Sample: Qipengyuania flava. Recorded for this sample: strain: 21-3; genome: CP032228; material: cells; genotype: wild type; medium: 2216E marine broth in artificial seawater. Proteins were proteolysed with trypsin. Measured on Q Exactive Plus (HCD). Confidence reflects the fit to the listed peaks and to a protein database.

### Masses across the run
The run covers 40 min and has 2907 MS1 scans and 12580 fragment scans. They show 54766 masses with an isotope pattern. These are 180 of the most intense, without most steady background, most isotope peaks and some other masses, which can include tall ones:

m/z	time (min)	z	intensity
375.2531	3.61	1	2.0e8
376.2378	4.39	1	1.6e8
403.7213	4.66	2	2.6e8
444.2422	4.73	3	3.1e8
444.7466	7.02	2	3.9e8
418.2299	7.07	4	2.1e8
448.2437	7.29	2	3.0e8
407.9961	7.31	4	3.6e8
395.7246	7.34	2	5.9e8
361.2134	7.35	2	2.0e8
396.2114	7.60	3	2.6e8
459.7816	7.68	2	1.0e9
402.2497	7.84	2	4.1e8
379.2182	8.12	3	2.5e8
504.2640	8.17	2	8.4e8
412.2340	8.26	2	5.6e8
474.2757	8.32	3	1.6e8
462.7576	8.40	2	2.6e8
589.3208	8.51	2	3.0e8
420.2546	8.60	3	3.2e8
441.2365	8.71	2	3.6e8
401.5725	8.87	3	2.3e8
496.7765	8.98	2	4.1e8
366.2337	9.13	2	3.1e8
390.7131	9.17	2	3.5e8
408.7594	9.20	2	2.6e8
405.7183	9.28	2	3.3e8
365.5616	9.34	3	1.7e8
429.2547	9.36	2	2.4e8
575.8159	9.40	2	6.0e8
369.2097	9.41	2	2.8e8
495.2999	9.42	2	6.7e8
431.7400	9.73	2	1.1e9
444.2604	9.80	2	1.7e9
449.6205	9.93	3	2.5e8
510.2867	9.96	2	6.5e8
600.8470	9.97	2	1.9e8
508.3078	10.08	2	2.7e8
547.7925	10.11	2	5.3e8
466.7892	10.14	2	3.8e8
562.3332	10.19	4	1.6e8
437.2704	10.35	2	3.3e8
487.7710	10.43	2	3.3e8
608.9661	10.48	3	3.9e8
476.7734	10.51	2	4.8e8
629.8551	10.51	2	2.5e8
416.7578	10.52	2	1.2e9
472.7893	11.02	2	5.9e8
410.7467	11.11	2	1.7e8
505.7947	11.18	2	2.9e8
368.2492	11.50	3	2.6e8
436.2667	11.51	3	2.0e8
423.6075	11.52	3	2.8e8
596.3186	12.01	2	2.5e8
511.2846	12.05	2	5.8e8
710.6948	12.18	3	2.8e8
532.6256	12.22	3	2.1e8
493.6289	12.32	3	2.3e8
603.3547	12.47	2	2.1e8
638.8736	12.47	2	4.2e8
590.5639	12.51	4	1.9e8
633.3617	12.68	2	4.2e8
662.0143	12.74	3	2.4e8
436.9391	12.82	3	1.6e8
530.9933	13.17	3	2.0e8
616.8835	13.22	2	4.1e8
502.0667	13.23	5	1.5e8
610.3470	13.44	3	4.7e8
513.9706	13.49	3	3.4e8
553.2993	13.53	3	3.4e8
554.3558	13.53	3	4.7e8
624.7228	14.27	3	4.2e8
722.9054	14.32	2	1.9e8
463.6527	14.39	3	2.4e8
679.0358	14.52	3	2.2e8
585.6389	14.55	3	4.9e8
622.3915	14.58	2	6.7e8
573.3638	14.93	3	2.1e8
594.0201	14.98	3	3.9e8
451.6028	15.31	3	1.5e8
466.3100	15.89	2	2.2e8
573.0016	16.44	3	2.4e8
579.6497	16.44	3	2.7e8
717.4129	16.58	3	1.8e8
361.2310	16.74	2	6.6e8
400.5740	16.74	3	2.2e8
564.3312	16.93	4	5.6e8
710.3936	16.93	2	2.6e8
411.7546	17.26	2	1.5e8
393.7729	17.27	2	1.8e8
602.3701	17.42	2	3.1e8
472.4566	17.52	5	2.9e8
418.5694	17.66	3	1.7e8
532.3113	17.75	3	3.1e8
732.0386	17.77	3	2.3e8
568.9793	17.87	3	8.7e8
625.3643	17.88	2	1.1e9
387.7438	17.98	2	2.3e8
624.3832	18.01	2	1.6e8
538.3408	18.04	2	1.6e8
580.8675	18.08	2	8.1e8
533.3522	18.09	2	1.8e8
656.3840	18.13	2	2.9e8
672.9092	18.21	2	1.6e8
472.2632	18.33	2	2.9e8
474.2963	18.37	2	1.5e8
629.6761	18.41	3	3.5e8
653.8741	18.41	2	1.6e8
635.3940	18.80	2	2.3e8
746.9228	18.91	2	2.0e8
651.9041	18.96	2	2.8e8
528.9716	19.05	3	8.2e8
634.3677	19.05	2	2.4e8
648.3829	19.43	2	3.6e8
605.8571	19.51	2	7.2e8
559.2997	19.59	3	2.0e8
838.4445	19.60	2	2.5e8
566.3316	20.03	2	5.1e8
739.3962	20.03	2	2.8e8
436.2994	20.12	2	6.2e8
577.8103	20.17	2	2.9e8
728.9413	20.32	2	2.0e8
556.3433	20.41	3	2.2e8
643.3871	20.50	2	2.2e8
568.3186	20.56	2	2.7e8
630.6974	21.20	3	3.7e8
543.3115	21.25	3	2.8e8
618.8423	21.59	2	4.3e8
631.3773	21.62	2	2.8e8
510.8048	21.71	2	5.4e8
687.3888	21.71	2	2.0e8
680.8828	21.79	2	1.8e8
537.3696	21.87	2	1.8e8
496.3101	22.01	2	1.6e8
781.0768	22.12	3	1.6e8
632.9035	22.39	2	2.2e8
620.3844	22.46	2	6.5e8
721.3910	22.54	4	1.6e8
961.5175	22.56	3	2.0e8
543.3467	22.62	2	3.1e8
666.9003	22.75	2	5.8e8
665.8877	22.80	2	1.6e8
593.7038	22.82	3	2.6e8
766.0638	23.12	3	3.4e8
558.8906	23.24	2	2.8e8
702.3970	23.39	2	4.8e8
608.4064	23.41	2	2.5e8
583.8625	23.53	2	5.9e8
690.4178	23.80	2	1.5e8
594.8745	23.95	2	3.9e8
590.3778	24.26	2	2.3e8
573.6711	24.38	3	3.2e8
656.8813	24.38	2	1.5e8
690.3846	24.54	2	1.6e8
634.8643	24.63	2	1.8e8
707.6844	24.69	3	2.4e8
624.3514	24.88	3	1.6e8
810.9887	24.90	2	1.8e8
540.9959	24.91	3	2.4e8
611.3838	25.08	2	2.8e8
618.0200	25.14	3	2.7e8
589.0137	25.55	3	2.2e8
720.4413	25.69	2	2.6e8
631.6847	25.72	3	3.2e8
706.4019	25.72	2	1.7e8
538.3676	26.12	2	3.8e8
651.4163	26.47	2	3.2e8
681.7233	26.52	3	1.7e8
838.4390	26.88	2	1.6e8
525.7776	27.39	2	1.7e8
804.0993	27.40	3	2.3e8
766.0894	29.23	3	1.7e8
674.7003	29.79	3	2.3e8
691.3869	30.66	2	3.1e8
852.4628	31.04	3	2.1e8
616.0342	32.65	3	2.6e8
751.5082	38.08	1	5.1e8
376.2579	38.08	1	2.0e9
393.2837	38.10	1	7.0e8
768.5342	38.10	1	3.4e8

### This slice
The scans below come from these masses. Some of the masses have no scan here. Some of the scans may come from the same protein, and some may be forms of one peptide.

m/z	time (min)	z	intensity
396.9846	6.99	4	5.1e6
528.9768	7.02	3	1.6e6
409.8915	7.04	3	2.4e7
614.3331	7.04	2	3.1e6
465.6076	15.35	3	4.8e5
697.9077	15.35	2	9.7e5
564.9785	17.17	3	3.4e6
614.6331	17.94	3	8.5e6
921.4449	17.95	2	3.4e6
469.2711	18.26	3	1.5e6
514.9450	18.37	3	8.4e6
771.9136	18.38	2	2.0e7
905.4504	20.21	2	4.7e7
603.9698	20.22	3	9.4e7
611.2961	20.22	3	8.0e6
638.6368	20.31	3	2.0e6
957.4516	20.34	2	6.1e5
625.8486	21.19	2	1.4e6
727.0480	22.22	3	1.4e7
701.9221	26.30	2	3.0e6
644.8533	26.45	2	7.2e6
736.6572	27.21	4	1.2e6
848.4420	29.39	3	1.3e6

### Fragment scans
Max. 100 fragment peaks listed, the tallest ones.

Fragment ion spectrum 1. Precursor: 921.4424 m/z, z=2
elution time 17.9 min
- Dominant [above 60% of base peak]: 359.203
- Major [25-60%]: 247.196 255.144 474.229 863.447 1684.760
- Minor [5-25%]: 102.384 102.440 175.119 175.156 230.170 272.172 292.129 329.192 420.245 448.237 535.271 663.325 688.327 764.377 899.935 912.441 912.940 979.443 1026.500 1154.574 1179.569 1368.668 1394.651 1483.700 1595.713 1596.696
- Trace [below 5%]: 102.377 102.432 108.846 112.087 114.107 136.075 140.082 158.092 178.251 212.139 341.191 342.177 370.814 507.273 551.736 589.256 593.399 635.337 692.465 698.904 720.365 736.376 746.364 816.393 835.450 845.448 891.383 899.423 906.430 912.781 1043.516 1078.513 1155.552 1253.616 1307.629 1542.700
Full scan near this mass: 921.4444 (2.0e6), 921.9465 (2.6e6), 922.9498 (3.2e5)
Sequences that fit: {"(+229.16)-W(+31.99)SQTVYQVDDSPR": "fairly high"}
Fragment matches: [(359.203, "y3"), (474.229, "y4"), (863.447, "b5"), (255.144, "y2-NH3"), (175.119, "y1"), (448.237, "b1"), (1483.700, "b10"), (912.940, "prec-NH3++"), (764.377, "b4"), (230.170, "tag ion"), (1026.500, "b6"), (663.325, "b3"), (1154.574, "b7"), (1368.668, "b9"), (979.443, "y8"), (272.172, "y2"), (420.245, "a1"), (912.441, "prec-H2O++"), (1394.651, "y12"), (292.129, "int(YQ)"), (535.271, "b2"), (688.327, "y6"), (1179.569, "y10"), (635.337, "a3"), (342.177, "y3-NH3"), (746.364, "b4-H2O"), (736.376, "a4"), (1078.513, "y9"), (1307.629, "y11"), (1253.616, "b8"), (589.256, "y5"), (835.450, "a5"), (112.087, "immonium R-NH3"), (136.075, "immonium Y"), (816.393, "y7"), (507.273, "a2"), (845.448, "b5-H2O"), (158.092, "y1-NH3"), (341.191, "y3-H2O")]

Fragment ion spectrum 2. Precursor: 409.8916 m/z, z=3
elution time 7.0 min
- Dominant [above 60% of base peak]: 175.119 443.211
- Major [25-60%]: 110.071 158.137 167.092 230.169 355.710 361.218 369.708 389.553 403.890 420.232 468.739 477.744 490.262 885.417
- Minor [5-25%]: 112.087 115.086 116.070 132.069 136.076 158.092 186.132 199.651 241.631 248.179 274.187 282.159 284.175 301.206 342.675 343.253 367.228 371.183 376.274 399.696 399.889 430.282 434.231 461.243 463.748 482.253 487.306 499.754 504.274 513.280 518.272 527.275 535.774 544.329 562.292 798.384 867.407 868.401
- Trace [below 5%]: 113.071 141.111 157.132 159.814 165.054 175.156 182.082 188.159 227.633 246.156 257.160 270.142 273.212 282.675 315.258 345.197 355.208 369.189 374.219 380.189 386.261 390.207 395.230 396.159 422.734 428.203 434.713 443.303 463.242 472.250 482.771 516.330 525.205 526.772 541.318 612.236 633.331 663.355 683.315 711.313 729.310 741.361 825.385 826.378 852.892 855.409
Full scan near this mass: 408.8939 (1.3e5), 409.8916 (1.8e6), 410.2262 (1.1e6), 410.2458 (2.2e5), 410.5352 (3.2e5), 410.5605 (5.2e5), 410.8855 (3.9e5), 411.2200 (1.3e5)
Sequences that fit: {"(+229.16)-ISGGH(+57.02)ESVR": "fairly high"}
Fragment matches: [(443.211, "y8++"), (175.119, "y1"), (230.169, "tag ion"), (369.708, "b5++"), (885.417, "y8"), (110.071, "immonium H"), (477.744, "b7++"), (403.890, "prec-H2O+++"), (468.739, "b7-H2O++"), (361.218, "y3"), (490.262, "y4"), (399.696, "y7++"), (158.092, "y1-NH3"), (434.231, "b6++"), (371.183, "y6++"), (544.329, "b4"), (342.675, "y5++"), (112.087, "immonium R-NH3"), (798.384, "y7"), (527.275, "b8++"), (518.272, "b8-H2O++"), (430.282, "b2"), (343.253, "b1"), (487.306, "b3"), (274.187, "y2"), (867.407, "y8-H2O"), (315.258, "a1"), (472.250, "y4-H2O"), (516.330, "a4"), (257.160, "y2-NH3"), (741.361, "y6"), (396.159, "int(SGGH(+57.02))")]

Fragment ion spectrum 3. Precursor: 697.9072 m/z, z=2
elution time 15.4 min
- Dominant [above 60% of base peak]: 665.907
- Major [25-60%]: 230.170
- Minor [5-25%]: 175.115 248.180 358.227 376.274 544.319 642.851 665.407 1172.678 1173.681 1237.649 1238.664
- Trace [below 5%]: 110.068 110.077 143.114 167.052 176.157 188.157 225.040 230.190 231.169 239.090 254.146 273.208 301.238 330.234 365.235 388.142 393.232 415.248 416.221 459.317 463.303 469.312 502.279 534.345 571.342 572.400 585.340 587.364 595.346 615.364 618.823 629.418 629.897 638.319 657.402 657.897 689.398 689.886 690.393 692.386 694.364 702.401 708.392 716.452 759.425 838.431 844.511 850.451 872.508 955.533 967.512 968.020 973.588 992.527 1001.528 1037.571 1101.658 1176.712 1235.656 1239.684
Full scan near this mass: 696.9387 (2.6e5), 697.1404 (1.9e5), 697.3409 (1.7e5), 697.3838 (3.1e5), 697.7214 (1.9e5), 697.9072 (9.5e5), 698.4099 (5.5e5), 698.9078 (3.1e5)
Sequences that fit: {"(+229.16)-QGSISGLM(+15.99)K(+229.16)": "fairly high"}
Fragment matches: [(665.907, "prec-CH4SO++"), (230.170, "tag ion"), (376.274, "y1"), (358.227, "b1"), (973.588, "y8-CH4SO"), (330.234, "a1"), (716.452, "y5-CH4SO"), (615.364, "b4"), (629.418, "y4-CH4SO"), (502.279, "b3"), (759.425, "b6"), (872.508, "b7"), (844.511, "a7"), (702.401, "b5"), (689.398, "prec-NH3++"), (1037.571, "y8"), (415.248, "b2"), (1001.528, "b8-H2O"), (955.533, "b8-CH4SO")]

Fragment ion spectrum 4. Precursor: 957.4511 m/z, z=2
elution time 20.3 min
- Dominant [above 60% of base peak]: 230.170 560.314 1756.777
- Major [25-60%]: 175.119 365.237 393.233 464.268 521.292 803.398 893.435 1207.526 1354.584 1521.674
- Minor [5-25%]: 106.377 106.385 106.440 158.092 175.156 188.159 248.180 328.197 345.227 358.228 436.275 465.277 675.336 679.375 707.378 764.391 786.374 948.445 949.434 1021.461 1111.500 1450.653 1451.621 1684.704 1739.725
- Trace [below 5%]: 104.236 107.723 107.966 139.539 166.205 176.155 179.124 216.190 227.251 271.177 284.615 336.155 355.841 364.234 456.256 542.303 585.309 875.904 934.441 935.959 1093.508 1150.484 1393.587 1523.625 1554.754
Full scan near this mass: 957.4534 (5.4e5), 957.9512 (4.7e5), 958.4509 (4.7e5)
Sequences that fit: {"(+229.16)-YAGWGEW(+31.99)QDSQGIR": "fairly high"}
Fragment matches: [(560.314, "y5"), (230.170, "tag ion"), (393.233, "b1"), (175.119, "y1"), (893.435, "b6"), (803.398, "y7"), (1354.584, "b9"), (464.268, "b2"), (521.292, "b3"), (1207.526, "y10"), (365.237, "a1"), (1521.674, "y13"), (1111.500, "b7"), (1450.653, "y12"), (707.378, "b4"), (948.445, "prec-H2O++"), (1021.461, "y8"), (679.375, "a4"), (158.092, "y1-NH3"), (764.391, "b5"), (436.275, "a2"), (328.197, "y3-NH3"), (345.227, "y3"), (786.374, "y7-NH3"), (675.336, "y6"), (1393.587, "y11"), (1093.508, "b7-H2O"), (456.256, "y4-NH3"), (542.303, "y5-H2O"), (271.177, "y2-NH3")]

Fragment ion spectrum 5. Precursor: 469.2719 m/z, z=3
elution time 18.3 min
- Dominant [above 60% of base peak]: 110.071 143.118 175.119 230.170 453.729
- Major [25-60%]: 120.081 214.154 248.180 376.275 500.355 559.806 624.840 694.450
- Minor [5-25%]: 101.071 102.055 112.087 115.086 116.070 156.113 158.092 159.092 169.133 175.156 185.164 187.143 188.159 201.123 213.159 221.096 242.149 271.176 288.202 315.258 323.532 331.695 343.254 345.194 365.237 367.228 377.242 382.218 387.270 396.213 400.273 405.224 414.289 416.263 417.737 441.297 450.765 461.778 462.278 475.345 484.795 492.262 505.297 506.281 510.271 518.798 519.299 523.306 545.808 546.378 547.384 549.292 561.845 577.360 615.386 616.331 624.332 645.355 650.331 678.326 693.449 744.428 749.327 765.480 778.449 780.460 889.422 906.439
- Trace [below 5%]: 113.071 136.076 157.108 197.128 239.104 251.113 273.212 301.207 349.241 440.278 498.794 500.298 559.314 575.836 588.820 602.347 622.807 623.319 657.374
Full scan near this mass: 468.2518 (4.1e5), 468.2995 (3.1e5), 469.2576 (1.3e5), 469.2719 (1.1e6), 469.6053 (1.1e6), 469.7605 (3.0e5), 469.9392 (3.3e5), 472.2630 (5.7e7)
Sequences that fit: {"(+229.16)-FEREDIVLR": "high"}
Fragment matches: [(453.729, "b5++"), (175.119, "y1"), (230.170, "tag ion"), (120.081, "immonium F"), (500.355, "y4"), (559.806, "b7++"), (387.270, "y3"), (158.092, "y1-NH3"), (510.271, "b6++"), (102.055, "immonium E"), (271.176, "y2-NH3"), (506.281, "b2"), (112.087, "immonium R-NH3"), (288.202, "y2"), (889.422, "b5-NH3"), (615.386, "y5"), (331.695, "b3++"), (377.242, "b1"), (450.765, "y7++"), (645.355, "b3-NH3"), (744.428, "y6"), (396.213, "b4++"), (906.439, "b5"), (349.241, "a1"), (157.108, "y1-H2O")]

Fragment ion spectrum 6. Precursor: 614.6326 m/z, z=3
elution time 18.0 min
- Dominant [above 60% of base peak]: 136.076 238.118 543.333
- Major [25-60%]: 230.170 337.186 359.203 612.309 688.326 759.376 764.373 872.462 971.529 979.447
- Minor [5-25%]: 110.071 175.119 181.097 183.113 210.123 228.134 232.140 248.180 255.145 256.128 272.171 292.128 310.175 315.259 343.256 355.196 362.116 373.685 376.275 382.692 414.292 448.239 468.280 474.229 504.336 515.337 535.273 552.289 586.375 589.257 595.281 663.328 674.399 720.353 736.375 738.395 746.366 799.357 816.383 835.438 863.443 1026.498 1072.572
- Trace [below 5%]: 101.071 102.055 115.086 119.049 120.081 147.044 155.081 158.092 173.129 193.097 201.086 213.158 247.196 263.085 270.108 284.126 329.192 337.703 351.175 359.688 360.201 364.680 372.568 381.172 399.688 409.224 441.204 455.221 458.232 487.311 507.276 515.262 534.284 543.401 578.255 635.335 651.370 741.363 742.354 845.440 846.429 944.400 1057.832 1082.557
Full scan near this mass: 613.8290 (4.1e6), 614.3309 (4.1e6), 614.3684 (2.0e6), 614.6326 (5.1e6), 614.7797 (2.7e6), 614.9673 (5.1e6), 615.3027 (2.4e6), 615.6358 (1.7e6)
The same neutral mass as scan 1, in a different charge state and at about the same time. Shared peaks include that scan's y1, y2, y3, y4, y5, y6, y7 and y8.
Sequences that fit: {"(+229.16)-W(+31.99)SQTVYQVDDSPR": "fairly high"}
Fragment matches: [(136.076, "immonium Y"), (764.373, "b4"), (359.203, "y3"), (230.170, "tag ion"), (688.326, "y6"), (979.447, "y8"), (746.366, "b4-H2O"), (863.443, "b5"), (474.229, "y4"), (663.328, "b3"), (589.257, "y5"), (816.383, "y7"), (175.119, "y1"), (255.145, "y2-NH3"), (799.357, "y7-NH3"), (535.273, "b2"), (448.239, "b1"), (272.171, "y2"), (1026.498, "b6"), (101.071, "immonium Q"), (507.276, "a2"), (845.440, "b5-H2O"), (399.688, "y7-H2O++"), (158.092, "y1-NH3"), (635.335, "a3")]

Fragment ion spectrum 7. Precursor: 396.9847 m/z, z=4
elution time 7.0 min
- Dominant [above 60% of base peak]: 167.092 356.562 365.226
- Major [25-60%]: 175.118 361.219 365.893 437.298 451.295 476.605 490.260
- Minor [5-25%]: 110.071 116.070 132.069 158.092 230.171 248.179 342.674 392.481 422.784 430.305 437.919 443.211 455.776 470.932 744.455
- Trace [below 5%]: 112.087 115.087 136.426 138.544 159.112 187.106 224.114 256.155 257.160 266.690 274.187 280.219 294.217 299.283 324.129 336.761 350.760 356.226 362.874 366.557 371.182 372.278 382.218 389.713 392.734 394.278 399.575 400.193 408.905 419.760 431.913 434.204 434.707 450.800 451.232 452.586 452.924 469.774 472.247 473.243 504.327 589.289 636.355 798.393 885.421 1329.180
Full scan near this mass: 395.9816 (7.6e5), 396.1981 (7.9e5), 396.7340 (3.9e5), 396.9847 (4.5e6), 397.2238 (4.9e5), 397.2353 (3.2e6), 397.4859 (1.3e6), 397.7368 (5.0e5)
Against scan 2, the neutral mass is about 357.26 Da heavier. The peaks in common include that scan's y2, y3, y4, y5++, y6++, y7, y8 and y8++.
Sequences that fit: {"(+229.16)-K(+229.16)ISGGH(+57.02)ESVR": "fairly high"}
Fragment matches: [(451.295, "b5++"), (490.260, "y4"), (175.118, "y1"), (365.893, "b6+++"), (361.219, "y3"), (230.171, "tag ion"), (110.071, "immonium H"), (342.674, "y5++"), (158.092, "y1-NH3"), (422.784, "b4++"), (443.211, "y8++"), (392.481, "prec-H2O++++"), (437.919, "b8+++"), (472.247, "y4-H2O"), (392.734, "prec-NH3++++"), (371.182, "y6++"), (885.421, "y8"), (798.393, "y7"), (294.217, "b1++"), (274.187, "y2"), (112.087, "immonium R-NH3"), (350.760, "b2++"), (394.278, "b3++"), (159.112, "int(SV-CO)"), (257.160, "y2-NH3"), (187.106, "int(SV)"), (408.905, "b7+++"), (434.204, "y8-H2O++"), (324.129, "int(H(+57.02)E)")]

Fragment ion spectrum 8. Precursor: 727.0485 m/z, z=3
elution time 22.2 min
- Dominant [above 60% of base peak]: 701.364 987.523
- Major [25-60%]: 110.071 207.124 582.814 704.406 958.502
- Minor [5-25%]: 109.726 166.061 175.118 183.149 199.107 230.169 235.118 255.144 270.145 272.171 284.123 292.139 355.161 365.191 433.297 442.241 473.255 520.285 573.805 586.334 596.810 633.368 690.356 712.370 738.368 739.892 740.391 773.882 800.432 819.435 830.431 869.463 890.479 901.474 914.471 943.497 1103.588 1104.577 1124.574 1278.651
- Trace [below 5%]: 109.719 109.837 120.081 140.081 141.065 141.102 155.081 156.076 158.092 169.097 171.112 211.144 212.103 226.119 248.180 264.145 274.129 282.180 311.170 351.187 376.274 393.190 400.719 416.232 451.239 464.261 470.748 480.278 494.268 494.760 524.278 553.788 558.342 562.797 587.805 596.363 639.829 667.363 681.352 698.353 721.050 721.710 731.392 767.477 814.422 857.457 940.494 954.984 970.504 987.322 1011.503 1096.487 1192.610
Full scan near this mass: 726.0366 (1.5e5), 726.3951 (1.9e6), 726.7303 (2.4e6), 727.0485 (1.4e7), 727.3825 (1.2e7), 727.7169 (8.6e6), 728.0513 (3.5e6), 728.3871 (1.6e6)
Sequences that fit: {"(+229.16)-GEGLDVTGPHPADALFTPR": "high"}
Fragment matches: [(987.523, "y9"), (701.364, "b5"), (958.502, "b8"), (704.406, "y6"), (110.071, "immonium H"), (207.124, "int(PH-CO)"), (800.432, "b6"), (596.810, "b10++"), (901.474, "b7"), (235.118, "int(PH)"), (230.169, "tag ion"), (255.144, "y2-NH3"), (738.368, "b13++"), (586.334, "b4"), (890.479, "y8"), (819.435, "y7"), (199.107, "int(TP)"), (175.118, "y1"), (740.391, "y14++ isotope"), (690.356, "y13++"), (1124.574, "y10"), (830.431, "b15++"), (773.882, "b14++"), (1278.651, "y12"), (272.171, "y2"), (473.255, "b3"), (520.285, "y4"), (284.123, "int(PAD)"), (739.892, "y14++"), (292.139, "int(GPH)"), (633.368, "y5"), (355.161, "int(PADA)"), (1192.610, "b10"), (416.232, "b2"), (155.081, "int(GP)"), (553.788, "y10-H2O++"), (120.081, "immonium F"), (141.102, "int(PA-CO)"), (169.097, "int(PA)"), (558.342, "a4"), (171.112, "int(GL)"), (494.268, "y9++"), (587.805, "b10-H2O++"), (940.494, "b8-H2O"), (562.797, "y10++"), (681.352, "y13-H2O++"), (970.504, "y9-NH3"), (639.829, "y12++"), (158.092, "y1-NH3"), (393.190, "int(TGPH)"), (721.050, "prec-H2O+++")]

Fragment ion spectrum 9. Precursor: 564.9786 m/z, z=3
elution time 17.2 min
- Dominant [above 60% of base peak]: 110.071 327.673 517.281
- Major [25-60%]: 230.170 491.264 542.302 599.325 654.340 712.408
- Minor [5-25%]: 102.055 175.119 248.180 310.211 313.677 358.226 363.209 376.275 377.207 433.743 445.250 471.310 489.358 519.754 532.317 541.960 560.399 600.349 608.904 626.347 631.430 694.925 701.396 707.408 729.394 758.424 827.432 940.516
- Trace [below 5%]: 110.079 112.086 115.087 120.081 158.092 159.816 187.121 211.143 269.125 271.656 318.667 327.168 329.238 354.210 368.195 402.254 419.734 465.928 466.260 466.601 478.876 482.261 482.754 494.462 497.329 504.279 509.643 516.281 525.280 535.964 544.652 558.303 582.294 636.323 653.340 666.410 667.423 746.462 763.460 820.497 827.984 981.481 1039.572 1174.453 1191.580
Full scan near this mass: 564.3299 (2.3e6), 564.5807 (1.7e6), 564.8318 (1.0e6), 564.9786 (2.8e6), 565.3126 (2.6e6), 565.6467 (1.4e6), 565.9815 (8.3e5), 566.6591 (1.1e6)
Sequences that fit: {"(+229.16)-TADHVLDLGPGGGVR": "high"}
Fragment matches: [(110.071, "immonium H"), (327.673, "b4++"), (517.281, "b3"), (654.340, "b4"), (599.325, "y7"), (712.408, "y8"), (491.264, "b7++"), (230.170, "tag ion"), (542.302, "y6"), (377.207, "b5++"), (940.516, "y10"), (827.432, "y9"), (175.119, "y1"), (445.250, "y5"), (626.347, "a4"), (582.294, "y7-NH3"), (636.323, "b4-H2O"), (402.254, "b2"), (318.667, "b4-H2O++"), (482.261, "b7-H2O++"), (525.280, "y6-NH3"), (112.086, "immonium R-NH3"), (368.195, "int(PGGGV)"), (158.092, "y1-NH3"), (269.125, "int(GPGG)"), (271.656, "y6++")]

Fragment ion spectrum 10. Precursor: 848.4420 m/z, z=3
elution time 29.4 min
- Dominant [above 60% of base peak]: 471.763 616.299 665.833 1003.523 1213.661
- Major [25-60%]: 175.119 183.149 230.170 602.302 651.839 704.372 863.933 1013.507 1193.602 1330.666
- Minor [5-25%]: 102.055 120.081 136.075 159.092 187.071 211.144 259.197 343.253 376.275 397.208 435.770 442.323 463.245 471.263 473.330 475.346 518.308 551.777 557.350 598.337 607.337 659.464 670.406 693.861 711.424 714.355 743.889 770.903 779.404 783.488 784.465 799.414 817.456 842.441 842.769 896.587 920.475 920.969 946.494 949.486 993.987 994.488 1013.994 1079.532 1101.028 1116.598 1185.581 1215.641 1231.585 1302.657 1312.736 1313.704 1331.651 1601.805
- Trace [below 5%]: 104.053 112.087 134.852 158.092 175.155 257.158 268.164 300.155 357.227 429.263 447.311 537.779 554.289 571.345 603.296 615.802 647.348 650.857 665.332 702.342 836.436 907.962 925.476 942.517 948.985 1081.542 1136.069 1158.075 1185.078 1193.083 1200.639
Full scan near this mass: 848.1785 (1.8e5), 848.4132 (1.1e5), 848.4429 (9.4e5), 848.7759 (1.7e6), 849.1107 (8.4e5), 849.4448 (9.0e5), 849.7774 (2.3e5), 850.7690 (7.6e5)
Sequences that fit: {"(+229.16)-LVDRNDC(+57.02)EVPIGEIGEMLVR": "high"}
Fragment matches: [(616.299, "b8++"), (1213.661, "y11"), (471.763, "b6++"), (665.833, "b9++"), (1003.523, "y9"), (175.119, "y1"), (230.170, "tag ion"), (863.933, "b13++"), (183.149, "int(PI-CO)"), (1013.507, "b16++"), (1330.666, "b9"), (704.372, "y6"), (1116.598, "y10"), (817.456, "y7"), (714.355, "b10++"), (557.350, "b3"), (1601.805, "y14"), (518.308, "y4"), (607.337, "y11++"), (1231.585, "b8"), (770.903, "b11++"), (994.488, "y17++ isotope"), (397.208, "int(PIGE)"), (211.144, "int(PI)"), (1312.736, "y12"), (102.055, "immonium E"), (1302.657, "a9"), (442.323, "b2"), (993.987, "y17++"), (799.414, "b12++"), (946.494, "y8"), (598.337, "y11-H2O++"), (842.769, "prec-NH3+++"), (343.253, "b1"), (187.071, "int(GE)"), (920.969, "b14++ isotope"), (463.245, "b6-NH3++"), (949.486, "b15++ isotope"), (920.475, "b14++"), (1101.028, "y19++"), (551.777, "b7++"), (842.441, "prec-H2O+++"), (357.227, "b4++"), (104.053, "immonium M"), (647.348, "y5"), (942.517, "b6"), (948.985, "b15++"), (112.087, "immonium R-NH3"), (300.155, "int(IGE)"), (257.158, "y2-NH3"), (925.476, "b6-NH3"), (268.164, "int(PIG)"), (158.092, "y1-NH3")]

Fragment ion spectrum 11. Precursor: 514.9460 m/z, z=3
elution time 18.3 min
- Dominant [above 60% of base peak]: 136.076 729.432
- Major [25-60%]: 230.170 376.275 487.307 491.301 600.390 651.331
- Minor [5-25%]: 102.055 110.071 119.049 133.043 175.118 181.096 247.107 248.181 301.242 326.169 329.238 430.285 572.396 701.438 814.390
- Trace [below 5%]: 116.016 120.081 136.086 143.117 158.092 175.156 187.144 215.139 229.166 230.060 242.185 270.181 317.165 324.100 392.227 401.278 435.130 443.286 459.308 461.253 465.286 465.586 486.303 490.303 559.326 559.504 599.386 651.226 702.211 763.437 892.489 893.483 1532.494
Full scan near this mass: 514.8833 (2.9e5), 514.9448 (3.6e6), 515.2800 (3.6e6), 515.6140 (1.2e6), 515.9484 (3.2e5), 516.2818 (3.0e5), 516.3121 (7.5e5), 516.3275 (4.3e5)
Sequences that fit: {"(+229.16)-VTGLEYC(+57.02)DK(+229.16)": "high"}
Fragment matches: [(136.076, "immonium Y"), (729.432, "b5"), (491.301, "y2"), (376.275, "y1"), (600.390, "b4"), (487.307, "b3"), (651.331, "y3"), (230.170, "tag ion"), (133.043, "immonium C(cam)"), (572.396, "a4"), (329.238, "b1"), (701.438, "a5"), (102.055, "immonium E"), (814.390, "y4"), (326.169, "y3++"), (301.242, "a1"), (430.285, "b2"), (317.165, "y3-H2O++"), (892.489, "b6"), (324.100, "int(YC(+57.02))"), (459.308, "a3")]

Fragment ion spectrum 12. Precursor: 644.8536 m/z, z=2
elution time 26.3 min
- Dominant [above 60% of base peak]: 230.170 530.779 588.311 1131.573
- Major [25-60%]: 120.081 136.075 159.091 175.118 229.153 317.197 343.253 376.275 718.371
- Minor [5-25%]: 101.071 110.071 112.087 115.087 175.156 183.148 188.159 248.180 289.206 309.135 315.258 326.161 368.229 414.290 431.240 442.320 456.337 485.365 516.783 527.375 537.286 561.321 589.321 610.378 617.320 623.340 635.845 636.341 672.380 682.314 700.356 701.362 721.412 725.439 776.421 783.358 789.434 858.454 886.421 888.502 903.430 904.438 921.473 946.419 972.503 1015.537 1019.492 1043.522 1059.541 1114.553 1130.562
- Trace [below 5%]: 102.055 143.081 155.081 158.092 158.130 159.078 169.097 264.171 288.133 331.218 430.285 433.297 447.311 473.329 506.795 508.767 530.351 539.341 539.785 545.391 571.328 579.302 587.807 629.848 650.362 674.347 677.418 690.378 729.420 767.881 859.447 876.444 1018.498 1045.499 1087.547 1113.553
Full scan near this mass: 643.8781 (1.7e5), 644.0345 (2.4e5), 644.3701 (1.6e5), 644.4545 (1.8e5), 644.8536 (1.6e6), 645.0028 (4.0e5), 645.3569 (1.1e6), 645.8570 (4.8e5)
Sequences that fit: {"(+229.16)-SNWTWRPL": "high"}
Fragment matches: [(230.170, "tag ion"), (530.779, "b6++"), (229.153, "y2"), (718.371, "b4"), (159.091, "immonium W"), (317.197, "b1"), (617.320, "b3"), (431.240, "b2"), (904.438, "b5"), (589.321, "a3"), (112.087, "immonium R-NH3"), (1043.522, "b6-NH3"), (636.341, "prec-NH3++"), (858.454, "y6"), (972.503, "y7"), (289.206, "a1"), (672.380, "y5"), (700.356, "b4-H2O"), (635.845, "prec-H2O++"), (368.229, "y3-NH3"), (886.421, "b5-H2O"), (579.302, "b7++"), (876.444, "a5"), (571.328, "y4")]

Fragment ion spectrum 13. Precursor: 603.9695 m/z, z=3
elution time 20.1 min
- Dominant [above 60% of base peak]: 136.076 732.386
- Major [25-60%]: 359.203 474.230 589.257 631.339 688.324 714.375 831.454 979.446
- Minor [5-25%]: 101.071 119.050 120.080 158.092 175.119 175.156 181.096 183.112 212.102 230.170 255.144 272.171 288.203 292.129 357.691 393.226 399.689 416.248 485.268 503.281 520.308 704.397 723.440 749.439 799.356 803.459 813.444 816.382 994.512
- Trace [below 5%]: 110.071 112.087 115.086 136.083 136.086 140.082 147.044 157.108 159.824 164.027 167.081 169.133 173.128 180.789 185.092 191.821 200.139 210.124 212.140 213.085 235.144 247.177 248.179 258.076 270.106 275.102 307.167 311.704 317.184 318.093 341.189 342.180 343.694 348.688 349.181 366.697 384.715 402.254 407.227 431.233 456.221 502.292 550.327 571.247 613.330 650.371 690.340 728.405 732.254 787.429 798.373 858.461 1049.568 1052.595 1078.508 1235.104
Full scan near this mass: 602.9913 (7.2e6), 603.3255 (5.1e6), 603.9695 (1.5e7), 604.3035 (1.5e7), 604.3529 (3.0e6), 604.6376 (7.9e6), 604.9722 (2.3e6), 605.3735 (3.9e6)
Against scan 1, the neutral mass is about 31.98 Da lighter. Recurring here: scan 1's y2, y3, y4, y5, y6, y7, y8 and y9. Moved by the same mass: scan 1's b1 to 416.248, b2 to 503.281, b3 to 631.339, b4 to 732.386, b5 to 831.454.
Sequences that fit: {"(+229.16)-WSQTVYQVDDSPR": "high"}
Fragment matches: [(136.076, "immonium Y"), (732.386, "b4"), (359.203, "y3"), (714.375, "b4-H2O"), (688.324, "y6"), (979.446, "y8"), (589.257, "y5"), (631.339, "b3"), (831.454, "b5"), (474.230, "y4"), (816.382, "y7"), (175.119, "y1"), (292.129, "int(YQ)"), (503.281, "b2"), (230.170, "tag ion"), (255.144, "y2-NH3"), (799.356, "y7-NH3"), (416.248, "b1"), (101.071, "immonium Q"), (272.171, "y2"), (813.444, "b5-H2O"), (803.459, "a5"), (994.512, "b6"), (158.092, "y1-NH3"), (485.268, "b2-H2O"), (399.689, "y7-H2O++"), (613.330, "b3-H2O"), (167.081, "int(SP-H2O)"), (1078.508, "y9"), (798.373, "y7-H2O"), (456.221, "y4-H2O"), (341.189, "y3-H2O"), (342.180, "y3-NH3"), (185.092, "int(SP)"), (112.087, "immonium R-NH3"), (571.247, "y5-H2O"), (318.093, "int(DDS)"), (157.108, "y1-H2O")]

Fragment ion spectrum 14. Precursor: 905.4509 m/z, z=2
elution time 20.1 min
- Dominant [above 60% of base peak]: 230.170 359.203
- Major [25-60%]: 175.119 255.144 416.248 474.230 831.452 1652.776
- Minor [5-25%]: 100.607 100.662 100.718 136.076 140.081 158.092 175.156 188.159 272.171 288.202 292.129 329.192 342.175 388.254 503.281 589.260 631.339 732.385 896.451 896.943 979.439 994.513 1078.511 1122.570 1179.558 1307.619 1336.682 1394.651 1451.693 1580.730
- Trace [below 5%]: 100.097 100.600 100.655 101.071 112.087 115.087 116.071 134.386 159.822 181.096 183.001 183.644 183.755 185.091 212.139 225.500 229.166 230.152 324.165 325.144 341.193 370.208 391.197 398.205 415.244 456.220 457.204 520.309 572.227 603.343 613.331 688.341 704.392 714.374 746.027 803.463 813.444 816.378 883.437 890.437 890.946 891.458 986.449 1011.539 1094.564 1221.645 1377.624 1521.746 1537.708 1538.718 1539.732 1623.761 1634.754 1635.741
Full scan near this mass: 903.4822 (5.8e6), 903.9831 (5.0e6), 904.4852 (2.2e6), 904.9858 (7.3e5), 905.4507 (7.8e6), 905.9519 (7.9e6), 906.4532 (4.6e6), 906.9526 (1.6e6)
The same neutral mass as scan 13, in a different charge state and at about the same time. Recurring here: scan 13's y1, y2, y3, y4, y5, y7, y8 and y9.
Sequences that fit: {"(+229.16)-WSQTVYQVDDSPR": "high"}
Fragment matches: [(359.203, "y3"), (230.170, "tag ion"), (474.230, "y4"), (416.248, "b1"), (255.144, "y2-NH3"), (831.452, "b5"), (175.119, "y1"), (732.385, "b4"), (1394.651, "y12"), (1451.693, "b10"), (388.254, "a1"), (631.339, "b3"), (896.943, "prec-NH3++"), (272.171, "y2"), (979.439, "y8"), (994.513, "b6"), (1122.570, "b7"), (1179.558, "y10"), (1336.682, "b9"), (503.281, "b2"), (136.076, "immonium Y"), (342.175, "y3-NH3"), (589.260, "y5"), (1078.511, "y9"), (896.451, "prec-H2O++"), (1307.619, "y11"), (292.129, "int(YQ)"), (158.092, "y1-NH3"), (714.374, "b4-H2O"), (803.463, "a5"), (112.087, "immonium R-NH3"), (1221.645, "b8"), (813.444, "b5-H2O"), (603.343, "a3"), (816.378, "y7"), (704.392, "a4"), (613.331, "b3-H2O"), (1538.718, "b11"), (457.204, "y4-NH3"), (456.220, "y4-H2O"), (572.227, "y5-NH3"), (1377.624, "y12-NH3"), (341.193, "y3-H2O"), (391.197, "int(VYQ)"), (101.071, "immonium Q"), (185.091, "int(SP)")]

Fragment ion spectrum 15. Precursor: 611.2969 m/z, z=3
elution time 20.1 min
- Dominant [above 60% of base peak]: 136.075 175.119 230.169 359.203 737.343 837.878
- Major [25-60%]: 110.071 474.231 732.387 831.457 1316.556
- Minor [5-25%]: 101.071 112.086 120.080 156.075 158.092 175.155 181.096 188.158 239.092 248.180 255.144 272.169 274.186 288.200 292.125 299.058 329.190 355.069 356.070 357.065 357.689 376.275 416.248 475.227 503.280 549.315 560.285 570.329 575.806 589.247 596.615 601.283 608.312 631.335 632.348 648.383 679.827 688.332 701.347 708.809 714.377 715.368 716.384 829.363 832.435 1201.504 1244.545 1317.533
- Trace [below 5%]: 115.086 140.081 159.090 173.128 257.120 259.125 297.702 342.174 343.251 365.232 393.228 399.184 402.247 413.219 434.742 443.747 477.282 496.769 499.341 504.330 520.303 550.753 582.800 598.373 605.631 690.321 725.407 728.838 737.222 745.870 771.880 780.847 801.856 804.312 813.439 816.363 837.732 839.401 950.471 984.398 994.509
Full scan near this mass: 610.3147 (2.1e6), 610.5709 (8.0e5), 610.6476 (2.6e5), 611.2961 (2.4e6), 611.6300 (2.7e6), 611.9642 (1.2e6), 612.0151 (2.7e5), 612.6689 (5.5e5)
Sequences that fit: no confident match

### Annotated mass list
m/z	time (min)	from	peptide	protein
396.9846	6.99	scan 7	(+229.16)-K(+229.16)ISGGH(+57.02)ESVR	Uncharacterized protein (A0A3T1CGL3)
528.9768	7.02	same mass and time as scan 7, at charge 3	(+229.16)-K(+229.16)ISGGH(+57.02)ESVR	Uncharacterized protein (A0A3T1CGL3)
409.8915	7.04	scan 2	(+229.16)-ISGGH(+57.02)ESVR	Uncharacterized protein (A0A3T1CGL3)
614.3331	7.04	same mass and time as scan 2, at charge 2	(+229.16)-ISGGH(+57.02)ESVR	Uncharacterized protein (A0A3T1CGL3)
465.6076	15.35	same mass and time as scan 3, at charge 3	(+229.16)-QGSISGLM(+15.99)K(+229.16)	pheS
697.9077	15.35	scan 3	(+229.16)-QGSISGLM(+15.99)K(+229.16)	pheS
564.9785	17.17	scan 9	(+229.16)-TADHVLDLGPGGGVR	uvrA
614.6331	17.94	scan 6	(+229.16)-W(+31.99)SQTVYQVDDSPR	Uncharacterized protein (A0A3T1CGL3)
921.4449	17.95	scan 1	(+229.16)-W(+31.99)SQTVYQVDDSPR	Uncharacterized protein (A0A3T1CGL3)
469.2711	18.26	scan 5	(+229.16)-FEREDIVLR	pheS
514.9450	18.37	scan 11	(+229.16)-VTGLEYC(+57.02)DK(+229.16)	uvrA
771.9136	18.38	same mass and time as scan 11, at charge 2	(+229.16)-VTGLEYC(+57.02)DK(+229.16)	uvrA
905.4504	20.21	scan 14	(+229.16)-WSQTVYQVDDSPR	Uncharacterized protein (A0A3T1CGL3)
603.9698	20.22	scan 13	(+229.16)-WSQTVYQVDDSPR	Uncharacterized protein (A0A3T1CGL3)
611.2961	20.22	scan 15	unknown	-
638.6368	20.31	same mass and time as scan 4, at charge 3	(+229.16)-YAGWGEW(+31.99)QDSQGIR	Uncharacterized protein (A0A3T1CGL3)
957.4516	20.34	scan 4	(+229.16)-YAGWGEW(+31.99)QDSQGIR	Uncharacterized protein (A0A3T1CGL3)
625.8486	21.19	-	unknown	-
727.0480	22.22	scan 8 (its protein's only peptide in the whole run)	(+229.16)-GEGLDVTGPHPADALFTPR	pdxA (rests on one peptide)
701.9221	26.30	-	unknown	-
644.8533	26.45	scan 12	(+229.16)-SNWTWRPL	Uncharacterized protein (A0A3T1CGL3)
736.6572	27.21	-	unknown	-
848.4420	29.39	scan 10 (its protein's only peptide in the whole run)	(+229.16)-LVDRNDC(+57.02)EVPIGEIGEMLVR	ATP-dependent acyl-CoA ligase (A0A3T1CHY7) (rests on one peptide)

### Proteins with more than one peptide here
- Scans 1, 2, 4, 6, 7, 12, 13 and 14: 5 peptides of Uncharacterized protein (EKJ_09150, A0A3T1CGL3, Qipengyuania flava). These scans cover residues 76-85, 148-174 and 178-185 of its 344 residues.
- Scans 3 and 5: 2 peptides of Phenylalanine--tRNA ligase alpha subunit (pheS, A0A5P6N8I1, Qipengyuania flava). These scans cover residues 35-43 and 241-249 of its 366 residues.
- Scans 9 and 11: 2 peptides of UvrABC system protein A (uvrA, A0A3T1CJX4, Qipengyuania flava). These scans cover residues 704-712 and 925-939 of its 989 residues.